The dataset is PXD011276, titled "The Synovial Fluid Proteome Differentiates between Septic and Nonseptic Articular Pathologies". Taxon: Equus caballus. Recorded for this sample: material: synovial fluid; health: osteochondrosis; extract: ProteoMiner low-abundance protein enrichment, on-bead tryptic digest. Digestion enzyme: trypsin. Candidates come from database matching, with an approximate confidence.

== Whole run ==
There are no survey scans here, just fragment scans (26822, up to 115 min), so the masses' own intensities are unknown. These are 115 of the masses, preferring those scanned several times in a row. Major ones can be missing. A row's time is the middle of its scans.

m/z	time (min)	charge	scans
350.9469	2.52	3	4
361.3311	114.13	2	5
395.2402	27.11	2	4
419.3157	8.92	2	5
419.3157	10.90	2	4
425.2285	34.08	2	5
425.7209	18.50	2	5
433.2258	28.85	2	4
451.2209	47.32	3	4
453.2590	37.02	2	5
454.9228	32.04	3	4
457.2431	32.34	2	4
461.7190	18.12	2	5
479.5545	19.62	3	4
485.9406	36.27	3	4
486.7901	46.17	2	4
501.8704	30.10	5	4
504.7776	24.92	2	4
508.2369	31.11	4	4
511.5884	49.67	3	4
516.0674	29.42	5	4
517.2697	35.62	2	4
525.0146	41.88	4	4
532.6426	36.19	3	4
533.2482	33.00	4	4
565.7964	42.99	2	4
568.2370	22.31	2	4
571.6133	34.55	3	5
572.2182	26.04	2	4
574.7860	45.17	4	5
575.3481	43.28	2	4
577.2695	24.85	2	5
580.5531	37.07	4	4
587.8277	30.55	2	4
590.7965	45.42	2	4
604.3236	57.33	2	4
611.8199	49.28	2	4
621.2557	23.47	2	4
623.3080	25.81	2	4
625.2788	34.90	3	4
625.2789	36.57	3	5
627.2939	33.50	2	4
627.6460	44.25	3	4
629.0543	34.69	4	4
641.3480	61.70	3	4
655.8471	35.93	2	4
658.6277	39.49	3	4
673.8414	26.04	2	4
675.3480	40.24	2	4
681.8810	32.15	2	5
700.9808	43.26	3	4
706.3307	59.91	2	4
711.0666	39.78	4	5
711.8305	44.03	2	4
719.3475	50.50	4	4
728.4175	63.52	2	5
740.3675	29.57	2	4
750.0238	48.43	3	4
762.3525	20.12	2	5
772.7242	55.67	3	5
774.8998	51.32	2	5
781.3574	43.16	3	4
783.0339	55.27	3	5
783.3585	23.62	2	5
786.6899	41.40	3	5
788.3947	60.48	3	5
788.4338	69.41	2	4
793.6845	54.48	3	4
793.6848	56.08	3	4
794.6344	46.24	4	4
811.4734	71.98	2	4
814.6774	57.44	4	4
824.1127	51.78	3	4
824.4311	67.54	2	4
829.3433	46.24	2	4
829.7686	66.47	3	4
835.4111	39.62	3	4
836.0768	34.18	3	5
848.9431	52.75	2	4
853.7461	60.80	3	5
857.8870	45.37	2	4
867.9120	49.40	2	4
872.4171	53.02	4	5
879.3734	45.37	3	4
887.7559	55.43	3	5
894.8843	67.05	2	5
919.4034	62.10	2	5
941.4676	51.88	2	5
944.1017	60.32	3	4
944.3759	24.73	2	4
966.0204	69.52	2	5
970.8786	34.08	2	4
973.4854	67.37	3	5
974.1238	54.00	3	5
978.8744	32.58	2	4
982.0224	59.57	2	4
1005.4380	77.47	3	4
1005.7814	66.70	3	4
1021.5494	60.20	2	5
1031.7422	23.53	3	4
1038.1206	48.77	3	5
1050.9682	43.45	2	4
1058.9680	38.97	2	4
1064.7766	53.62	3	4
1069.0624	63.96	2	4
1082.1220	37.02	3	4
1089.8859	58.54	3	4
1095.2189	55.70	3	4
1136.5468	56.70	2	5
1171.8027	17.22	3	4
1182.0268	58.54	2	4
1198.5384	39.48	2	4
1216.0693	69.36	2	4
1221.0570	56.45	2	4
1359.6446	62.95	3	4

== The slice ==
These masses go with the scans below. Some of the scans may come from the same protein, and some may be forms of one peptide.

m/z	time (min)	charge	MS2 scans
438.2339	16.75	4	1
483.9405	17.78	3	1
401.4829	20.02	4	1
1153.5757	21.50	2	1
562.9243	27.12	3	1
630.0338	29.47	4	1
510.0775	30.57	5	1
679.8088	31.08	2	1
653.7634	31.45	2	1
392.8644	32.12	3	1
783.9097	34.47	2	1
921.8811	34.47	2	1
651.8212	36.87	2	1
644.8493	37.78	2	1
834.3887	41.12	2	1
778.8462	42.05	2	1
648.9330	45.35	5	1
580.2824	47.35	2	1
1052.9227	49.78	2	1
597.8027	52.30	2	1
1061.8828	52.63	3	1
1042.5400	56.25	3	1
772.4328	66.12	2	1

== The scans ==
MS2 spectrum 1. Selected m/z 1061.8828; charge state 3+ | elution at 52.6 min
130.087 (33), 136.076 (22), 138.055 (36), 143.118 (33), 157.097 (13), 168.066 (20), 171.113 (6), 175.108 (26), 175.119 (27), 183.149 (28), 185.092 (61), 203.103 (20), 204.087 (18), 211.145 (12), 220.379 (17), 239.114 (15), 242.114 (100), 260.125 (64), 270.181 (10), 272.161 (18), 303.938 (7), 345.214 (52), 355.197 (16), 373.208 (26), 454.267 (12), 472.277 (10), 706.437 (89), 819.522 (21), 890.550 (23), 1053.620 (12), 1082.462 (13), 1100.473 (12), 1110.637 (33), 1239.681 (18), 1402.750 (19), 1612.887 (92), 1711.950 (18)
Call: TTGIVMDSGDGVTHTVPIYEGYALPHAILR (prob. 90%)
Source protein: Actin, cytoplasmic 1 (ACTB, P60708)
Labelled peaks:
136.076  Y immonium
143.118  int(GI-CO)
157.097  int(GV)
171.113  int(GI)
175.108  a2
175.119  y1
183.149  int(PI-CO)
185.092  b2-H2O
203.103  b2
211.145  int(PI)
239.114  int(TH)
242.114  b3-H2O
260.125  b3
270.181  int(GIV)
272.161  int(TGI)
345.214  a4
355.197  b4-H2O
373.208  b4
454.267  b5-H2O
472.277  b5
706.437  y6
819.522  y7
890.550  y8
1053.620  y9
1110.637  y10
1239.681  y11
1402.750  y12
1612.887  y14
1711.950  y15

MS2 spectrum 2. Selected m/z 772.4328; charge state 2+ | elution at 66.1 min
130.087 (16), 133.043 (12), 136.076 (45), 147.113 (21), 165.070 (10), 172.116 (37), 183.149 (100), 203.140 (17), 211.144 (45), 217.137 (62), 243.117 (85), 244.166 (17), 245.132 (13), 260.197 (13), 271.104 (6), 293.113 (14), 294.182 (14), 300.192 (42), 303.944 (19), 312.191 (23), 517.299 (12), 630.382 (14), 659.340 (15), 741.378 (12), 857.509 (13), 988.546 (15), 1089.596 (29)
Call: MLPLTMNLLQELK (prob. 99%)
Source protein: HtrA serine peptidase 4 (HTRA4, F6QQ32)
Labelled peaks:
130.087  y1-NH3
147.113  y1
217.137  a2
245.132  b2
260.197  y2
294.182  int(PLT-H2O)
312.191  int(PLT)
517.299  y4
630.382  y5
857.509  y7
988.546  y8
1089.596  y9

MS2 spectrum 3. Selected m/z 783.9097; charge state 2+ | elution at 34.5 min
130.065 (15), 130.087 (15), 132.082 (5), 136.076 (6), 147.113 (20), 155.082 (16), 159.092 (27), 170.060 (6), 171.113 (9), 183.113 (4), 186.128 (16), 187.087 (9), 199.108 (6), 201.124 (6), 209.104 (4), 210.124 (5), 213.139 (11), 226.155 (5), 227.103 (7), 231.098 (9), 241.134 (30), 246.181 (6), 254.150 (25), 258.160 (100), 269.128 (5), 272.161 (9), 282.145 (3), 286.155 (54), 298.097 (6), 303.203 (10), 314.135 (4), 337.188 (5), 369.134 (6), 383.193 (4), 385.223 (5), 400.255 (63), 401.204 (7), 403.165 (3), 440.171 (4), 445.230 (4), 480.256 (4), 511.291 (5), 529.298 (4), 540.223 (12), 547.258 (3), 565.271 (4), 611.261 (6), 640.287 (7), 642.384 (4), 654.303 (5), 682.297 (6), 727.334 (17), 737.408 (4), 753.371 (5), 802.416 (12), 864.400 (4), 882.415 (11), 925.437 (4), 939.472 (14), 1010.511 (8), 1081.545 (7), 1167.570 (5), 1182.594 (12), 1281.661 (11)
Call: WVVTAAHC(cam)IEPGVK (prob. 99%)
Source protein: Coagulation factor IX (F9, F6RFT9)
Labelled peaks:
130.087  y1-NH3
147.113  y1
155.082  int(PG)
159.092  W immonium
183.113  int(VT-H2O)
199.108  int(EP-CO)
201.124  int(VT)
209.104  int(AH)
227.103  int(EP)
246.181  y2
254.150  int(PGV)
258.160  a2
272.161  int(VTA)
286.155  b2
298.097  int(HC(cam))
303.203  y3
369.134  int(AHC(cam))
383.193  int(EPGV)
385.223  b3
400.255  y4
403.165  int(C(cam)IE)
440.171  int(AAHC(cam))
511.291  y5-H2O
529.298  y5
540.223  int(HC(cam)IE)
642.384  y6
802.416  y7
925.437  b8
939.472  y8
1010.511  y9
1081.545  y10
1167.570  b10
1182.594  y11
1281.661  y12

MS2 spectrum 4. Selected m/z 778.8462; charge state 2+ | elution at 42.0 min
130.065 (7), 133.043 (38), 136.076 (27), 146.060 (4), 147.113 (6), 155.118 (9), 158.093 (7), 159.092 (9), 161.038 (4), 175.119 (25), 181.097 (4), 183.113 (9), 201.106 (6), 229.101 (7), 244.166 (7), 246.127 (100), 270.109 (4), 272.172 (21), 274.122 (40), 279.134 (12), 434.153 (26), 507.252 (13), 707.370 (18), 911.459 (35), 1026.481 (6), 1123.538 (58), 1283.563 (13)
Call: C(cam)LC(cam)PDGFSLSSTGR (prob. 99%)
Source protein: Fibrillin-1 (FBN1, F7CKI7)
Labelled peaks:
133.043  a1
158.093  y1-NH3
175.119  y1
246.127  a2
270.109  int(PDG)
274.122  b2
434.153  b3
507.252  y5
707.370  y7
911.459  y9
1026.481  y10
1123.538  y11
1283.563  y12

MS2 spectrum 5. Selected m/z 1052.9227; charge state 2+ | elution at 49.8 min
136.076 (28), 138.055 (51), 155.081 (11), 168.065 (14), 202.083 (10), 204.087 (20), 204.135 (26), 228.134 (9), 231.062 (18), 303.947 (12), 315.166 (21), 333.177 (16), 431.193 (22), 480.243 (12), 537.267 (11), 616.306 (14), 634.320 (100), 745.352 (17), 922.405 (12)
Call: DDINSYEC(cam)WC(cam)QPGFEGK (prob. 90%)
Source protein: Coagulation factor IX (F9, F6RFT9)
Labelled peaks:
136.076  Y immonium
155.081  int(PG)
202.083  int(NS)
204.135  y2
228.134  int(IN)
231.062  b2
315.166  y3-H2O
333.177  y3
431.193  int(PGFE)
480.243  y4
537.267  y5
616.306  y6-H2O
634.320  y6
745.352  y7-NH3
922.405  y8

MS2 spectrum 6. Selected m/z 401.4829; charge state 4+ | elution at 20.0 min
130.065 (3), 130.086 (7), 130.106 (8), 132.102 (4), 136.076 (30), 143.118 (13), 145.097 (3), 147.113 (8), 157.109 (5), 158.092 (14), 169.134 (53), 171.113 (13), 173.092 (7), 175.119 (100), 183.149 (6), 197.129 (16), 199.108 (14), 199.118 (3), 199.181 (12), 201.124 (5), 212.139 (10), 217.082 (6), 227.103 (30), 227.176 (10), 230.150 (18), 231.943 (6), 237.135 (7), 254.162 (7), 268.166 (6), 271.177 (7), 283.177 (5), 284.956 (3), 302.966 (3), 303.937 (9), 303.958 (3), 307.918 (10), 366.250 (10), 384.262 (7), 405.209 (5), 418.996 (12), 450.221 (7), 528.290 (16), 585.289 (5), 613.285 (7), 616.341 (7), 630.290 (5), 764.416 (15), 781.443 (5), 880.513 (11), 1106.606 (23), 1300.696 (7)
Call: PVATKPEVPRPQGAR (prob. 99%)
Source protein: Collagen alpha-3(VI) chain (COL6A3, A0A5F5PTP6)
Labelled peaks:
143.118  int(VA-CO)
145.097  int(AT-CO)
157.109  y1-H2O
158.092  y1-NH3
169.134  a2
171.113  int(VA)
173.092  int(AT)
175.119  y1
197.129  b2
199.108  int(PE-CO)
212.139  int(TK-H2O)
227.103  int(PE)
230.150  int(TK)
254.162  int(PR)
268.166  b3
528.290  y5
764.416  y7-NH3
781.443  y7
880.513  y8
1106.606  y10

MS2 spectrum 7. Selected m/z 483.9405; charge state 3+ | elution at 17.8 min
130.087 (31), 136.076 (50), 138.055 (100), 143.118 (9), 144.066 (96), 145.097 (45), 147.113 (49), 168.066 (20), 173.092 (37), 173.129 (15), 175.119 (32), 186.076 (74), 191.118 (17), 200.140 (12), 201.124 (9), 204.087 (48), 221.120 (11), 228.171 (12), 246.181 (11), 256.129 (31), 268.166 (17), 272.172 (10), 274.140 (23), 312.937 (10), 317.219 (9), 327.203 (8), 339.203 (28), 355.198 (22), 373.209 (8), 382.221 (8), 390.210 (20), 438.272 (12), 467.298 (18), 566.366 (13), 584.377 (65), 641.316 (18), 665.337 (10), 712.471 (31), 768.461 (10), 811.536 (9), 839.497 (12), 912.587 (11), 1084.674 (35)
Call: TATVKPAVAVK and O-linked sugar of composition HexNAc1Hex1 (+365.132 Da), position not fixed by the fragments (prob. 90%)
Source protein: Collagen alpha-3(VI) chain (COL6A3, A0A5F5PTP6)
Labelled peaks:
130.087  y1-NH3
138.055  HexNAc fragment oxonium
144.066  HexNAc fragment oxonium
145.097  a2
147.113  y1
168.066  HexNAc-2H2O oxonium
173.092  b2
173.129  int(TV-CO)
186.076  HexNAc-H2O oxonium
201.124  int(TV)
204.087  HexNAc oxonium
228.171  y2-H2O
246.181  y2
256.129  b3-H2O
268.166  int(PAV)
274.140  b3
317.219  y3
339.203  int(PAVA)
355.198  b4-H2O
373.209  b4
438.272  int(PAVAV)
584.377  y6
712.471  y7
768.461  b8
811.536  y8
839.497  b9
912.587  y9
1084.674  Y0

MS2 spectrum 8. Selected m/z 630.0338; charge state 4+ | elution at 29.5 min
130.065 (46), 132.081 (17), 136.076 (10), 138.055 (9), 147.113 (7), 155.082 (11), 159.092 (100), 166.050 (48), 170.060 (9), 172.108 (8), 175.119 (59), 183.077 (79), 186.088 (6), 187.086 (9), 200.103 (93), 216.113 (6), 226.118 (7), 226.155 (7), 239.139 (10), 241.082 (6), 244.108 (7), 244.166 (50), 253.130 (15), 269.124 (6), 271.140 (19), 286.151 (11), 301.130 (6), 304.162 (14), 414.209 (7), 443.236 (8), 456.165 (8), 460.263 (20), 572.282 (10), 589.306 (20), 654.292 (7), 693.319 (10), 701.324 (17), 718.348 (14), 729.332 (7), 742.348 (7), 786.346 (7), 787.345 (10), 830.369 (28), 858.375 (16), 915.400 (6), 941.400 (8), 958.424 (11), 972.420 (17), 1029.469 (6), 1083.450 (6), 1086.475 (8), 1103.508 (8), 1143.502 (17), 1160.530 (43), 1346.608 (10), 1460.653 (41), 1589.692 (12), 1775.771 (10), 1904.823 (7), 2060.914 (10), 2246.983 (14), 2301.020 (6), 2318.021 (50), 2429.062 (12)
Call: unknown

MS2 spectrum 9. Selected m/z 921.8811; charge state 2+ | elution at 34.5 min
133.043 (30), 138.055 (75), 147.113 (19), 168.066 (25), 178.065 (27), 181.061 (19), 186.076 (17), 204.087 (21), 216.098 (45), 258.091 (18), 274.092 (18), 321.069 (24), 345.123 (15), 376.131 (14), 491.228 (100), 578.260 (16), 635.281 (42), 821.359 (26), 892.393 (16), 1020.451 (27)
Call: SQC(cam)C(cam)SSLGAAWGSPC(cam)SK (prob. 99%)
Source protein: Fibrillin-1 (FBN1, F7CKI7)
Labelled peaks:
133.043  C(cam) immonium
147.113  y1
216.098  b2
258.091  int(PC(cam))
321.069  int(C(cam)C(cam))
345.123  int(SPC(cam))
376.131  b3
491.228  y4
578.260  y5
635.281  y6
821.359  y7
892.393  y8
1020.451  y10

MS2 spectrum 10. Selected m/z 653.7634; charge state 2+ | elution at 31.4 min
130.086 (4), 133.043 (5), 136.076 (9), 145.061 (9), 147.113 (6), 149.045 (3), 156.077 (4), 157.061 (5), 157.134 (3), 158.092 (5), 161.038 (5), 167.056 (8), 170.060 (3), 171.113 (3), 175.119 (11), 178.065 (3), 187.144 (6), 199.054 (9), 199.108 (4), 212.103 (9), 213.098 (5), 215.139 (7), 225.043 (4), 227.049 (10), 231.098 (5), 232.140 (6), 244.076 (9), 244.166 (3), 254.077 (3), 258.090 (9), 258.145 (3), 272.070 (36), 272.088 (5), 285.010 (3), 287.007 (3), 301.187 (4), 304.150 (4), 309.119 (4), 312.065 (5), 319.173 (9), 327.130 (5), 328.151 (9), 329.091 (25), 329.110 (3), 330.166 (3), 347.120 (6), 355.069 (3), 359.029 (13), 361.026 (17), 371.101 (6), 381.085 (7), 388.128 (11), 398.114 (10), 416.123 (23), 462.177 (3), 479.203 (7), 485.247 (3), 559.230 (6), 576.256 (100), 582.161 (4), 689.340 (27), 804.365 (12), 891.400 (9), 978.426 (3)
Call: no peptide assigned

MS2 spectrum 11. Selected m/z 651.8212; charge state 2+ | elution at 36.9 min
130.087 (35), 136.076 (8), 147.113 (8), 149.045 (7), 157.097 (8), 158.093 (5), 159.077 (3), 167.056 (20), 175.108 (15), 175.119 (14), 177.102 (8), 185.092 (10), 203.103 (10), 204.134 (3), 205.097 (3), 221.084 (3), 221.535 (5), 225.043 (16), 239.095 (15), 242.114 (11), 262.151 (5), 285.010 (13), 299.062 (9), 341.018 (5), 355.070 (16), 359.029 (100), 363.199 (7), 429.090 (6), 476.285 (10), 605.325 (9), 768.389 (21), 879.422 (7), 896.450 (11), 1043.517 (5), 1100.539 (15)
Call: TTGFQYELTSR (prob. 99%)
Source protein: Meteorin-like protein (METRNL, A0A3Q2HN85)
Labelled peaks:
136.076  Y immonium
158.093  y1-NH3
175.108  a2
175.119  y1
185.092  b2-H2O
203.103  b2
242.114  b3-H2O
262.151  y2
363.199  y3
476.285  y4
605.325  y5
768.389  y6
879.422  y7-NH3
896.450  y7
1043.517  y8
1100.539  y9

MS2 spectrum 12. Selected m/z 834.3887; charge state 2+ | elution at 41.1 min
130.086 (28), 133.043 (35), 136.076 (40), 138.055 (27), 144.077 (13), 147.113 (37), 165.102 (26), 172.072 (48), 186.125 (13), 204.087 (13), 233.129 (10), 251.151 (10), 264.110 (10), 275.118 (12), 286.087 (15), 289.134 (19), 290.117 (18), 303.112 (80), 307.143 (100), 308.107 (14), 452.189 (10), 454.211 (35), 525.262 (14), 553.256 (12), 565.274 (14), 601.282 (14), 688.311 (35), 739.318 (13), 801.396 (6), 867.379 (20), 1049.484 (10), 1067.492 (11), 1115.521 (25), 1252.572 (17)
Call: NGMLHGEQISFFC(cam)K (prob. 99%)
Source protein: Beta-2-glycoprotein 1 (APOH, F6Z041)
Labelled peaks:
130.086  y1-NH3
133.043  C(cam) immonium
144.077  a2
147.113  y1
172.072  b2
251.151  int(LH)
275.118  a3
286.087  b3-NH3
289.134  y2-H2O
290.117  y2-NH3
303.112  b3
307.143  y2
308.107  int(FC(cam))
452.189  int(HGEQ)
454.211  y3
525.262  a5
553.256  b5
601.282  y4
688.311  y5
739.318  b7
801.396  y6
867.379  b8
1049.484  b10-H2O
1067.492  b10
1115.521  y9
1252.572  y10

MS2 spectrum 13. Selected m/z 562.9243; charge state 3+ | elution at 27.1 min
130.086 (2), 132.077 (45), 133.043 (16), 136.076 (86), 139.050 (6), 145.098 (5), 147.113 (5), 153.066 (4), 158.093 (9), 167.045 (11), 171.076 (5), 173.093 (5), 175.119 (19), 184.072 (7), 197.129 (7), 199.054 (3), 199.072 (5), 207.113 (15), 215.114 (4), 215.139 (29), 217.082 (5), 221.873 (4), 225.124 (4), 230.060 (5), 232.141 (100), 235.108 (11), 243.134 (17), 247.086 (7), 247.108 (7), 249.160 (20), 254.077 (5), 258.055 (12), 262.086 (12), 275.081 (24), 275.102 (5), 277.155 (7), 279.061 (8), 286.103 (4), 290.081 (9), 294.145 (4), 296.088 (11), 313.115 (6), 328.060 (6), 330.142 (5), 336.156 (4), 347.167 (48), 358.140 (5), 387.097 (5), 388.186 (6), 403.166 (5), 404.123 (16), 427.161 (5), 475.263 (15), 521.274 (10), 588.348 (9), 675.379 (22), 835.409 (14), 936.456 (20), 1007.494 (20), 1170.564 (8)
Call: NC(cam)ELYATC(cam)SIKN(deam)GR (prob. 99%)
Source protein: Coagulation factor IX (F9, F6RFT9)
Labelled peaks:
133.043  C(cam) immonium
136.076  Y immonium
145.098  int(AT-CO)
158.093  y1-NH3
173.093  int(AT)
175.119  y1
207.113  int(YA-CO)
215.114  y2-NH3
215.139  int(EL-CO)
225.124  int(EL-H2O)
232.141  y2
235.108  int(YA)
243.134  int(EL)
247.086  a2
249.160  int(LY-CO)
258.055  b2-NH3
262.086  int(TC(cam))
275.081  b2
277.155  int(LY)
290.081  int(C(cam)E)
330.142  y3-NH3
336.156  int(YAT)
347.167  y3
387.097  b3-NH3
403.166  int(C(cam)EL)
404.123  b3
475.263  y4
588.348  y5
675.379  y6
835.409  y7
936.456  y8
1007.494  y9
1170.564  y10

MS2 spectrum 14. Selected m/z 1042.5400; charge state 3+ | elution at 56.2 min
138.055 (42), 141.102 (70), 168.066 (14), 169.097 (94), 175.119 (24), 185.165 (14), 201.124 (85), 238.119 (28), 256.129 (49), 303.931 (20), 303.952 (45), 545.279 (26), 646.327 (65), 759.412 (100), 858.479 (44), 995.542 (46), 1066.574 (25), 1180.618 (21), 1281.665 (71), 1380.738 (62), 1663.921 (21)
Call: DIPASSGSGFIVSEDGLIVTNAHVLTNQQR (prob. 90%)
Source protein: HtrA serine peptidase 4 (HTRA4, F6QQ32)
Labelled peaks:
141.102  int(PA-CO)
169.097  int(PA)
175.119  y1
201.124  a2
238.119  int(PAS-H2O)
256.129  int(PAS)
545.279  y4
646.327  y5
759.412  y6
858.479  y7
995.542  y8
1066.574  y9
1180.618  y10
1281.665  y11
1380.738  y12
1663.921  y15

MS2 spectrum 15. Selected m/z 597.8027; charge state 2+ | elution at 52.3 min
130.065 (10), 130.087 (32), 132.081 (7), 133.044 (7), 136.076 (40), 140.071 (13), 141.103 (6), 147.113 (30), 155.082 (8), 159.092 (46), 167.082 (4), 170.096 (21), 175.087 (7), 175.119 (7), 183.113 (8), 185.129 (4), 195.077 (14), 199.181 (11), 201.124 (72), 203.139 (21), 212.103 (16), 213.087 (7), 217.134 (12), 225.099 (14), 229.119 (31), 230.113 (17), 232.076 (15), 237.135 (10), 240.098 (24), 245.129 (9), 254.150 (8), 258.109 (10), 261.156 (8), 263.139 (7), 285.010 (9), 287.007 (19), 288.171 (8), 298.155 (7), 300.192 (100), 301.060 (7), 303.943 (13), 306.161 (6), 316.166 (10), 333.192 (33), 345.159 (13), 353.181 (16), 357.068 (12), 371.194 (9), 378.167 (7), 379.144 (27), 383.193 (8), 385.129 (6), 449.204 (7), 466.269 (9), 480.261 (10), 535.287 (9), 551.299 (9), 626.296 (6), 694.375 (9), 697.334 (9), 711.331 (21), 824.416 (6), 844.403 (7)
Call: QELIC(cam)AFWK (prob. 99%)
Source protein: Adhesion G protein-coupled receptor E5 (ADGRE5, F6T9B3)
Labelled peaks:
130.087  y1-NH3
133.044  C(cam) immonium
147.113  y1
159.092  W immonium
230.113  a2
240.098  b2-H2O
258.109  b2
316.166  y2-NH3
333.192  y2
345.159  int(IC(cam)A)
353.181  b3-H2O
371.194  b3
379.144  int(C(cam)AF)
466.269  b4-H2O
480.261  y3
551.299  y4
626.296  b5-H2O
697.334  b6-H2O
711.331  y5
824.416  y6
844.403  b7-H2O

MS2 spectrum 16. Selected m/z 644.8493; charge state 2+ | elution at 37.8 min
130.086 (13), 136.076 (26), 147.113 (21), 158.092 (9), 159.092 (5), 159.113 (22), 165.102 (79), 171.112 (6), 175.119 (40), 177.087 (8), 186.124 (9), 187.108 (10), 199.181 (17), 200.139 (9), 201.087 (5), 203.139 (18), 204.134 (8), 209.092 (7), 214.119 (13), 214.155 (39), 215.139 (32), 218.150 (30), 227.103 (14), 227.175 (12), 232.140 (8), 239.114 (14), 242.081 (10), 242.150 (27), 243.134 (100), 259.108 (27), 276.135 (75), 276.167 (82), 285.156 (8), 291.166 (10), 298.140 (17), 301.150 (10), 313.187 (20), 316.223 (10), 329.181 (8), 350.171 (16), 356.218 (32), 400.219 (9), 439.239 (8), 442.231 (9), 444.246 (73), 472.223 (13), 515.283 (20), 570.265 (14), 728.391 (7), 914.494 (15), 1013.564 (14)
Call: FQVSVNVAPEAK (prob. 99%)
Source protein: Inter-alpha-trypsin inhibitor heavy chain 4 (ITIH4, A0A3Q2H3F6)
Labelled peaks:
130.086  y1-NH3
147.113  y1
200.139  y2-H2O
218.150  y2
259.108  b2-NH3
276.135  b2
285.156  int(NVA)
298.140  int(APE)
301.150  int(SVN)
313.187  int(VNV)
329.181  y3-H2O
400.219  int(VSVN)
444.246  y4
515.283  y5
728.391  y7
914.494  y9
1013.564  y10

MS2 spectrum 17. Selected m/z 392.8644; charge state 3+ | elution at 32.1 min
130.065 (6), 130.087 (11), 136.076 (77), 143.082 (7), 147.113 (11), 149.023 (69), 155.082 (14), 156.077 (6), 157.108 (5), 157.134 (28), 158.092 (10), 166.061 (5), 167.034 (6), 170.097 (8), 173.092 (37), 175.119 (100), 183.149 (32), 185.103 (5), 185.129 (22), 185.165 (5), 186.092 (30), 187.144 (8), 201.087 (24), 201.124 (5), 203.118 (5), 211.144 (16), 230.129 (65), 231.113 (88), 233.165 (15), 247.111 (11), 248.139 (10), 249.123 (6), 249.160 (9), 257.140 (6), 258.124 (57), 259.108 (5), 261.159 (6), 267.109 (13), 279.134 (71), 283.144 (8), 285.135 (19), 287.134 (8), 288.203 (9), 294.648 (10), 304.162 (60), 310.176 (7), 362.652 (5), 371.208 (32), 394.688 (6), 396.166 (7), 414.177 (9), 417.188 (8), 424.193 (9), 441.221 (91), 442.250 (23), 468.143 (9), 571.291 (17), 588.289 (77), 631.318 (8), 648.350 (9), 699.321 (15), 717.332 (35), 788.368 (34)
Call: QFLAEFHER (prob. 99%)
Source protein: HtrA serine peptidase 4 (HTRA4, F6QQ32)
Labelled peaks:
157.108  y1-H2O
157.134  int(LA-CO)
158.092  y1-NH3
173.092  int(AE-CO)
175.119  y1
185.129  int(LA)
201.087  int(AE)
233.165  int(FL-CO)
248.139  a2
257.140  int(FH-CO)
258.124  b2-H2O
259.108  b2-NH3
261.159  int(FL)
267.109  int(HE)
285.135  int(FH)
287.134  y2-NH3
294.648  y4++
304.162  y2
371.208  b3-H2O
394.688  y6++
396.166  int(EFH-H2O)
414.177  int(EFH)
424.193  y3-NH3
441.221  y3
442.250  b4-H2O
571.291  b5-H2O
588.289  y4
699.321  y5-H2O
717.332  y5
788.368  y6

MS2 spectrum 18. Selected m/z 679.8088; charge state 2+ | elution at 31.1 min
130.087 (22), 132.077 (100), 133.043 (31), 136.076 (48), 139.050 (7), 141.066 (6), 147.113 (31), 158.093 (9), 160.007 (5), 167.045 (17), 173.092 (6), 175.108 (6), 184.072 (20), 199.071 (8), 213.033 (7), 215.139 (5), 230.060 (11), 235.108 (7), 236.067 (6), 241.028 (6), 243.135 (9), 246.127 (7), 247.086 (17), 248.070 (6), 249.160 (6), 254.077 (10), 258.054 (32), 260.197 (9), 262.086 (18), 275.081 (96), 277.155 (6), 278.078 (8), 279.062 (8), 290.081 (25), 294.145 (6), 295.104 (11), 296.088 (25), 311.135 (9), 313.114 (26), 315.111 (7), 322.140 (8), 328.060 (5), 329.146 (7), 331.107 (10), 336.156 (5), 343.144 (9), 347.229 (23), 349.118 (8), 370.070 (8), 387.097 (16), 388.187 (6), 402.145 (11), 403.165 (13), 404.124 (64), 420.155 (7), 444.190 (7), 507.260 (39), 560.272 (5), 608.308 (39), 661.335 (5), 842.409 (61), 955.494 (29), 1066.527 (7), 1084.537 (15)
Relative to scan 13, the neutral mass is about 328.15 Da lighter. Shared peaks include scan 13's b2 and b3. Moved by the same mass: that scan's y4 to 147.113 (y1 here), y5 to 260.197 (y2 here), y6 to 347.229 (y3 here), y7 to 507.260 (y4 here), y8 to 608.308 (y5 here).
Call: NC(cam)ELYATC(cam)SIK (prob. 99%)
Source protein: Coagulation factor IX (F9, F6RFT9)
Labelled peaks:
130.087  y1-NH3
133.043  C(cam) immonium
136.076  Y immonium
147.113  y1
173.092  int(AT)
215.139  int(EL-CO)
230.060  int(C(cam)S-H2O)
235.108  int(YA)
243.135  int(EL)
247.086  a2
248.070  int(C(cam)S)
249.160  int(LY-CO)
258.054  b2-NH3
260.197  y2
262.086  int(TC(cam))
275.081  b2
277.155  int(LY)
290.081  int(C(cam)E)
331.107  int(TC(cam)S-H2O)
336.156  int(YAT)
347.229  y3
349.118  int(TC(cam)S)
387.097  b3-NH3
403.165  int(C(cam)EL)
404.124  b3
420.155  int(ATC(cam)S)
507.260  y4
608.308  y5
661.335  y6-H2O
842.409  y7
955.494  y8
1066.527  y9-H2O
1084.537  y9

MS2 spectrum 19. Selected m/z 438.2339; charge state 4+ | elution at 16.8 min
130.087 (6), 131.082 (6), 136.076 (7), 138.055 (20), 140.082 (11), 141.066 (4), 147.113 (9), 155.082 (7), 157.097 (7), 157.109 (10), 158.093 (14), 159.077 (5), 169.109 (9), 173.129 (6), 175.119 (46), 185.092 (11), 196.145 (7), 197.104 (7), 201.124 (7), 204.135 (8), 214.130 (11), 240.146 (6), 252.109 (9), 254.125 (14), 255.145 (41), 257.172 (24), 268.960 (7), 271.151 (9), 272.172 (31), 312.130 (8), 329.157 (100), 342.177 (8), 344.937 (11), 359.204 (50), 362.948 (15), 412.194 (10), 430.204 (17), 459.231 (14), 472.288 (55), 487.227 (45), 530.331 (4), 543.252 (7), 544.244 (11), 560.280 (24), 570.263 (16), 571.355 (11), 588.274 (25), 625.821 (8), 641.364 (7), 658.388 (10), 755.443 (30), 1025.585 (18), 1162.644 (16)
Call: RGDTGTHNRPSVLSPR (prob. 99%)
Source protein: Nidogen-1 (NID1, F6XH19)
Labelled peaks:
131.082  int(TG-CO)
141.066  int(TG-H2O)
157.097  int(PS-CO)
157.109  y1-H2O
158.093  y1-NH3
159.077  int(TG)
173.129  int(LS-CO)
175.119  y1
185.092  int(PS)
197.104  b2-NH3
201.124  int(LS)
214.130  b2
252.109  int(HN)
255.145  y2-NH3
271.151  int(NR)
272.172  y2
312.130  b3-NH3
329.157  b3
342.177  y3-NH3
359.204  y3
412.194  b4-H2O
430.204  b4
459.231  a5
472.288  y4
487.227  b5
560.280  a6
570.263  b6-H2O
571.355  y5
588.274  b6
641.364  y6-NH3
658.388  y6
755.443  y7
1025.585  y9
1162.644  y10

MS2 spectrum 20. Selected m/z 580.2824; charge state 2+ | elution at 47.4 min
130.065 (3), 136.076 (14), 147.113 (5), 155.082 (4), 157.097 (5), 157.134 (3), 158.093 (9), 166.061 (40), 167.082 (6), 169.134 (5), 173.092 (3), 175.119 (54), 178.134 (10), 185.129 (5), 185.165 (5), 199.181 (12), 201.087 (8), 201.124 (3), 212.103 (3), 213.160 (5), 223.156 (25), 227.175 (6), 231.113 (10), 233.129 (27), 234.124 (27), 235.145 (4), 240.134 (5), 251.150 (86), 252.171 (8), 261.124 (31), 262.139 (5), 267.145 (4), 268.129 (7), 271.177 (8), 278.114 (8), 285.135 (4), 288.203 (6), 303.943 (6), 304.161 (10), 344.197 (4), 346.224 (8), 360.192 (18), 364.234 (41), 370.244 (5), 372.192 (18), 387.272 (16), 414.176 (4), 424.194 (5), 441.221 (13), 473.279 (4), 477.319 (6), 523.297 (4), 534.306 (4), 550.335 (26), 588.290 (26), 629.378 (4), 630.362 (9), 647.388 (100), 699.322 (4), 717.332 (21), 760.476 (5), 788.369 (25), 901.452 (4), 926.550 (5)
Compared with scan 17, this peptide measures about 17.02 Da lighter. The peaks in common include that scan's y1, y2, y3, y4, y5 and y6.
Call: (pyro)-QFLAEFHER (prob. 99%)
Source protein: HtrA serine peptidase 4 (HTRA4, F6QQ32)
Labelled peaks:
158.093  y1-NH3
175.119  y1
231.113  a2
304.161  y2
344.197  a3
372.192  b3
414.176  int(EFH)
424.194  y3-NH3
441.221  y3
588.290  y4
699.322  y5-H2O
717.332  y5
788.369  y6
901.452  y7

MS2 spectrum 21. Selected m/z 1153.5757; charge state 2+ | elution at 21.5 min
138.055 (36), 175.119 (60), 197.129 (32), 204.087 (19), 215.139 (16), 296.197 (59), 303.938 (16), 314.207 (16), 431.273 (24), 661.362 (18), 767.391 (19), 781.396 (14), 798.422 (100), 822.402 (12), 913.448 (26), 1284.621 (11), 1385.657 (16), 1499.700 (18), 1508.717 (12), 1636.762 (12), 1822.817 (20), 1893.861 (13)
Call: ITVVAGEHNTEEIDHTEQKR (prob. 99%)
Source protein: Coagulation factor IX (F9, F6RFT9)
Labelled peaks:
175.119  y1
197.129  b2-H2O
215.139  b2
296.197  b3-H2O
314.207  b3
431.273  y3
661.362  y5
781.396  y6-NH3
798.422  y6
913.448  y7
1284.621  y10
1385.657  y11
1499.700  y12
1508.717  b14
1636.762  y13
1822.817  y15
1893.861  y16

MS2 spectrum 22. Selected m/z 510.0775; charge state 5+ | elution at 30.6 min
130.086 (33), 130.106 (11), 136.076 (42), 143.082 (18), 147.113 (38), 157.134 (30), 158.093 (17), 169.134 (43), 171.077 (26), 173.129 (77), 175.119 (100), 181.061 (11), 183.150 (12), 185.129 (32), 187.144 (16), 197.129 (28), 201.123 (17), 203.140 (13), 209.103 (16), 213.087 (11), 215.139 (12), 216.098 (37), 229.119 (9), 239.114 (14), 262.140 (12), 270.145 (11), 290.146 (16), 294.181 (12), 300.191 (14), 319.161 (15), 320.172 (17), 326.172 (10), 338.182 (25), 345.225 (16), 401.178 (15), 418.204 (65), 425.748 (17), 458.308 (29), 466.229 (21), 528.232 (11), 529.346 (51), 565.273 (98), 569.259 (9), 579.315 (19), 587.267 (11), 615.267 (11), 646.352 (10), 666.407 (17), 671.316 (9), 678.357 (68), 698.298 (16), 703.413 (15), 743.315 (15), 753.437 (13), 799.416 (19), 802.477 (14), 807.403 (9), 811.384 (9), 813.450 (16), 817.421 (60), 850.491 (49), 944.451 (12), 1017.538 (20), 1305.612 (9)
Call: KPVEEYKEC(cam)HLALVPSHAIVAR (prob. 90%)
Source protein: Transferrin (TF, F6PKE1)
Labelled peaks:
136.076  Y immonium
158.093  y1-NH3
175.119  y1
326.172  int(PVE)
345.225  y3
425.748  y8++
458.308  y4
529.346  y5
666.407  y6
753.437  y7
850.491  y8
Another precursor seems to contribute: SLHTLFGDK, charge 2, m/z 509.27; its peaks: y1 147.113, b2 201.123, y2 262.140, y3 319.161, b3 338.182, y4 466.229, y5 579.315, y7 817.421

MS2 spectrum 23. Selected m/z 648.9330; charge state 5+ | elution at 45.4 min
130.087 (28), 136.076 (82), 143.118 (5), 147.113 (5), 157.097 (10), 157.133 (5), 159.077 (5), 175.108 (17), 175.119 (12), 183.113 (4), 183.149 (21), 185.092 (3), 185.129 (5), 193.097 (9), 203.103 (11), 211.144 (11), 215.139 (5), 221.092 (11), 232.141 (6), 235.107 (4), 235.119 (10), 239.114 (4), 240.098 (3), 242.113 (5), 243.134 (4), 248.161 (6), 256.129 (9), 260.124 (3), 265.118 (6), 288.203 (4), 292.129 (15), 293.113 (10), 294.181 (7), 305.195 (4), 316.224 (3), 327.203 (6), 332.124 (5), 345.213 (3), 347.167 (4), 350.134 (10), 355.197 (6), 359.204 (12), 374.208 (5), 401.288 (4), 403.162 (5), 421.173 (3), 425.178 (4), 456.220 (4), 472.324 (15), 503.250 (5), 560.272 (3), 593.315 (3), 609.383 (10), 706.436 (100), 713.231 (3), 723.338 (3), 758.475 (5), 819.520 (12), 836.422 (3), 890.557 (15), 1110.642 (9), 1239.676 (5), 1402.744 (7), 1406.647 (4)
Call: unknown

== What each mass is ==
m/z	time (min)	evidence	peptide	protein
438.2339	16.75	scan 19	RGDTGTHNRPSVLSPR	NID1
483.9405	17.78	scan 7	TATVKPAVAVK, carrying O-linked sugar of composition HexNAc1Hex1 (+365.132 Da) at an undetermined site	COL6A3
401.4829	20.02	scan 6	PVATKPEVPRPQGAR	COL6A3
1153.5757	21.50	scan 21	ITVVAGEHNTEEIDHTEQKR	Coagulation factor IX (F6RFT9)
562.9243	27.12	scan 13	NC(cam)ELYATC(cam)SIKN(deam)GR	Coagulation factor IX (F6RFT9)
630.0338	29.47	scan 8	unknown	-
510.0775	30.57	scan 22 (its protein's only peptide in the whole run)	KPVEEYKEC(cam)HLALVPSHAIVAR	Transferrin (F6PKE1) (rests on one peptide)
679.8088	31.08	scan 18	NC(cam)ELYATC(cam)SIK	Coagulation factor IX (F6RFT9)
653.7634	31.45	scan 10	unknown	-
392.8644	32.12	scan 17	QFLAEFHER	HTRA4
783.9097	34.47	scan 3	WVVTAAHC(cam)IEPGVK	Coagulation factor IX (F6RFT9)
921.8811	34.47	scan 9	SQC(cam)C(cam)SSLGAAWGSPC(cam)SK	FBN1
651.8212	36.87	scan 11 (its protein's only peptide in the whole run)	TTGFQYELTSR	METRNL (rests on one peptide)
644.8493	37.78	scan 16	FQVSVNVAPEAK	ITIH4
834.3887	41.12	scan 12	NGMLHGEQISFFC(cam)K	APOH
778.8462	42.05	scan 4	C(cam)LC(cam)PDGFSLSSTGR	FBN1
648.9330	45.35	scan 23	unknown	-
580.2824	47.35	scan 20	(pyro)-QFLAEFHER	HTRA4
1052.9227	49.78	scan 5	DDINSYEC(cam)WC(cam)QPGFEGK	Coagulation factor IX (F6RFT9)
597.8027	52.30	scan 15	QELIC(cam)AFWK	ADGRE5
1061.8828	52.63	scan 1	TTGIVMDSGDGVTHTVPIYEGYALPHAILR	ACTB
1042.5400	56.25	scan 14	DIPASSGSGFIVSEDGLIVTNAHVLTNQQR	HTRA4
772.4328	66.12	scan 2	MLPLTMNLLQELK	HTRA4

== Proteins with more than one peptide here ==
- Scans 2, 14, 17 and 20: 3 peptides of HtrA serine peptidase 4 (HTRA4, F6QQ32). These scans cover residues 201-230, 365-373 and 390-402 of its 482 residues.
- Scans 3, 5, 13, 18 and 21: 5 peptides of Coagulation factor IX (F9, F6RFT9). These scans cover residues 110-140 and 257-290 of its 457 residues.
- Scans 4 and 9: 2 peptides of Fibrillin-1 (FBN1, F7CKI7). These scans cover residues 876-892 and 2041-2054 of its 2874 residues.
- Scans 6 and 7: 2 peptides of Collagen alpha-3(VI) chain (COL6A3, A0A5F5PTP6). These scans cover residues 3031-3041 and 3058-3072 of its 3273 residues.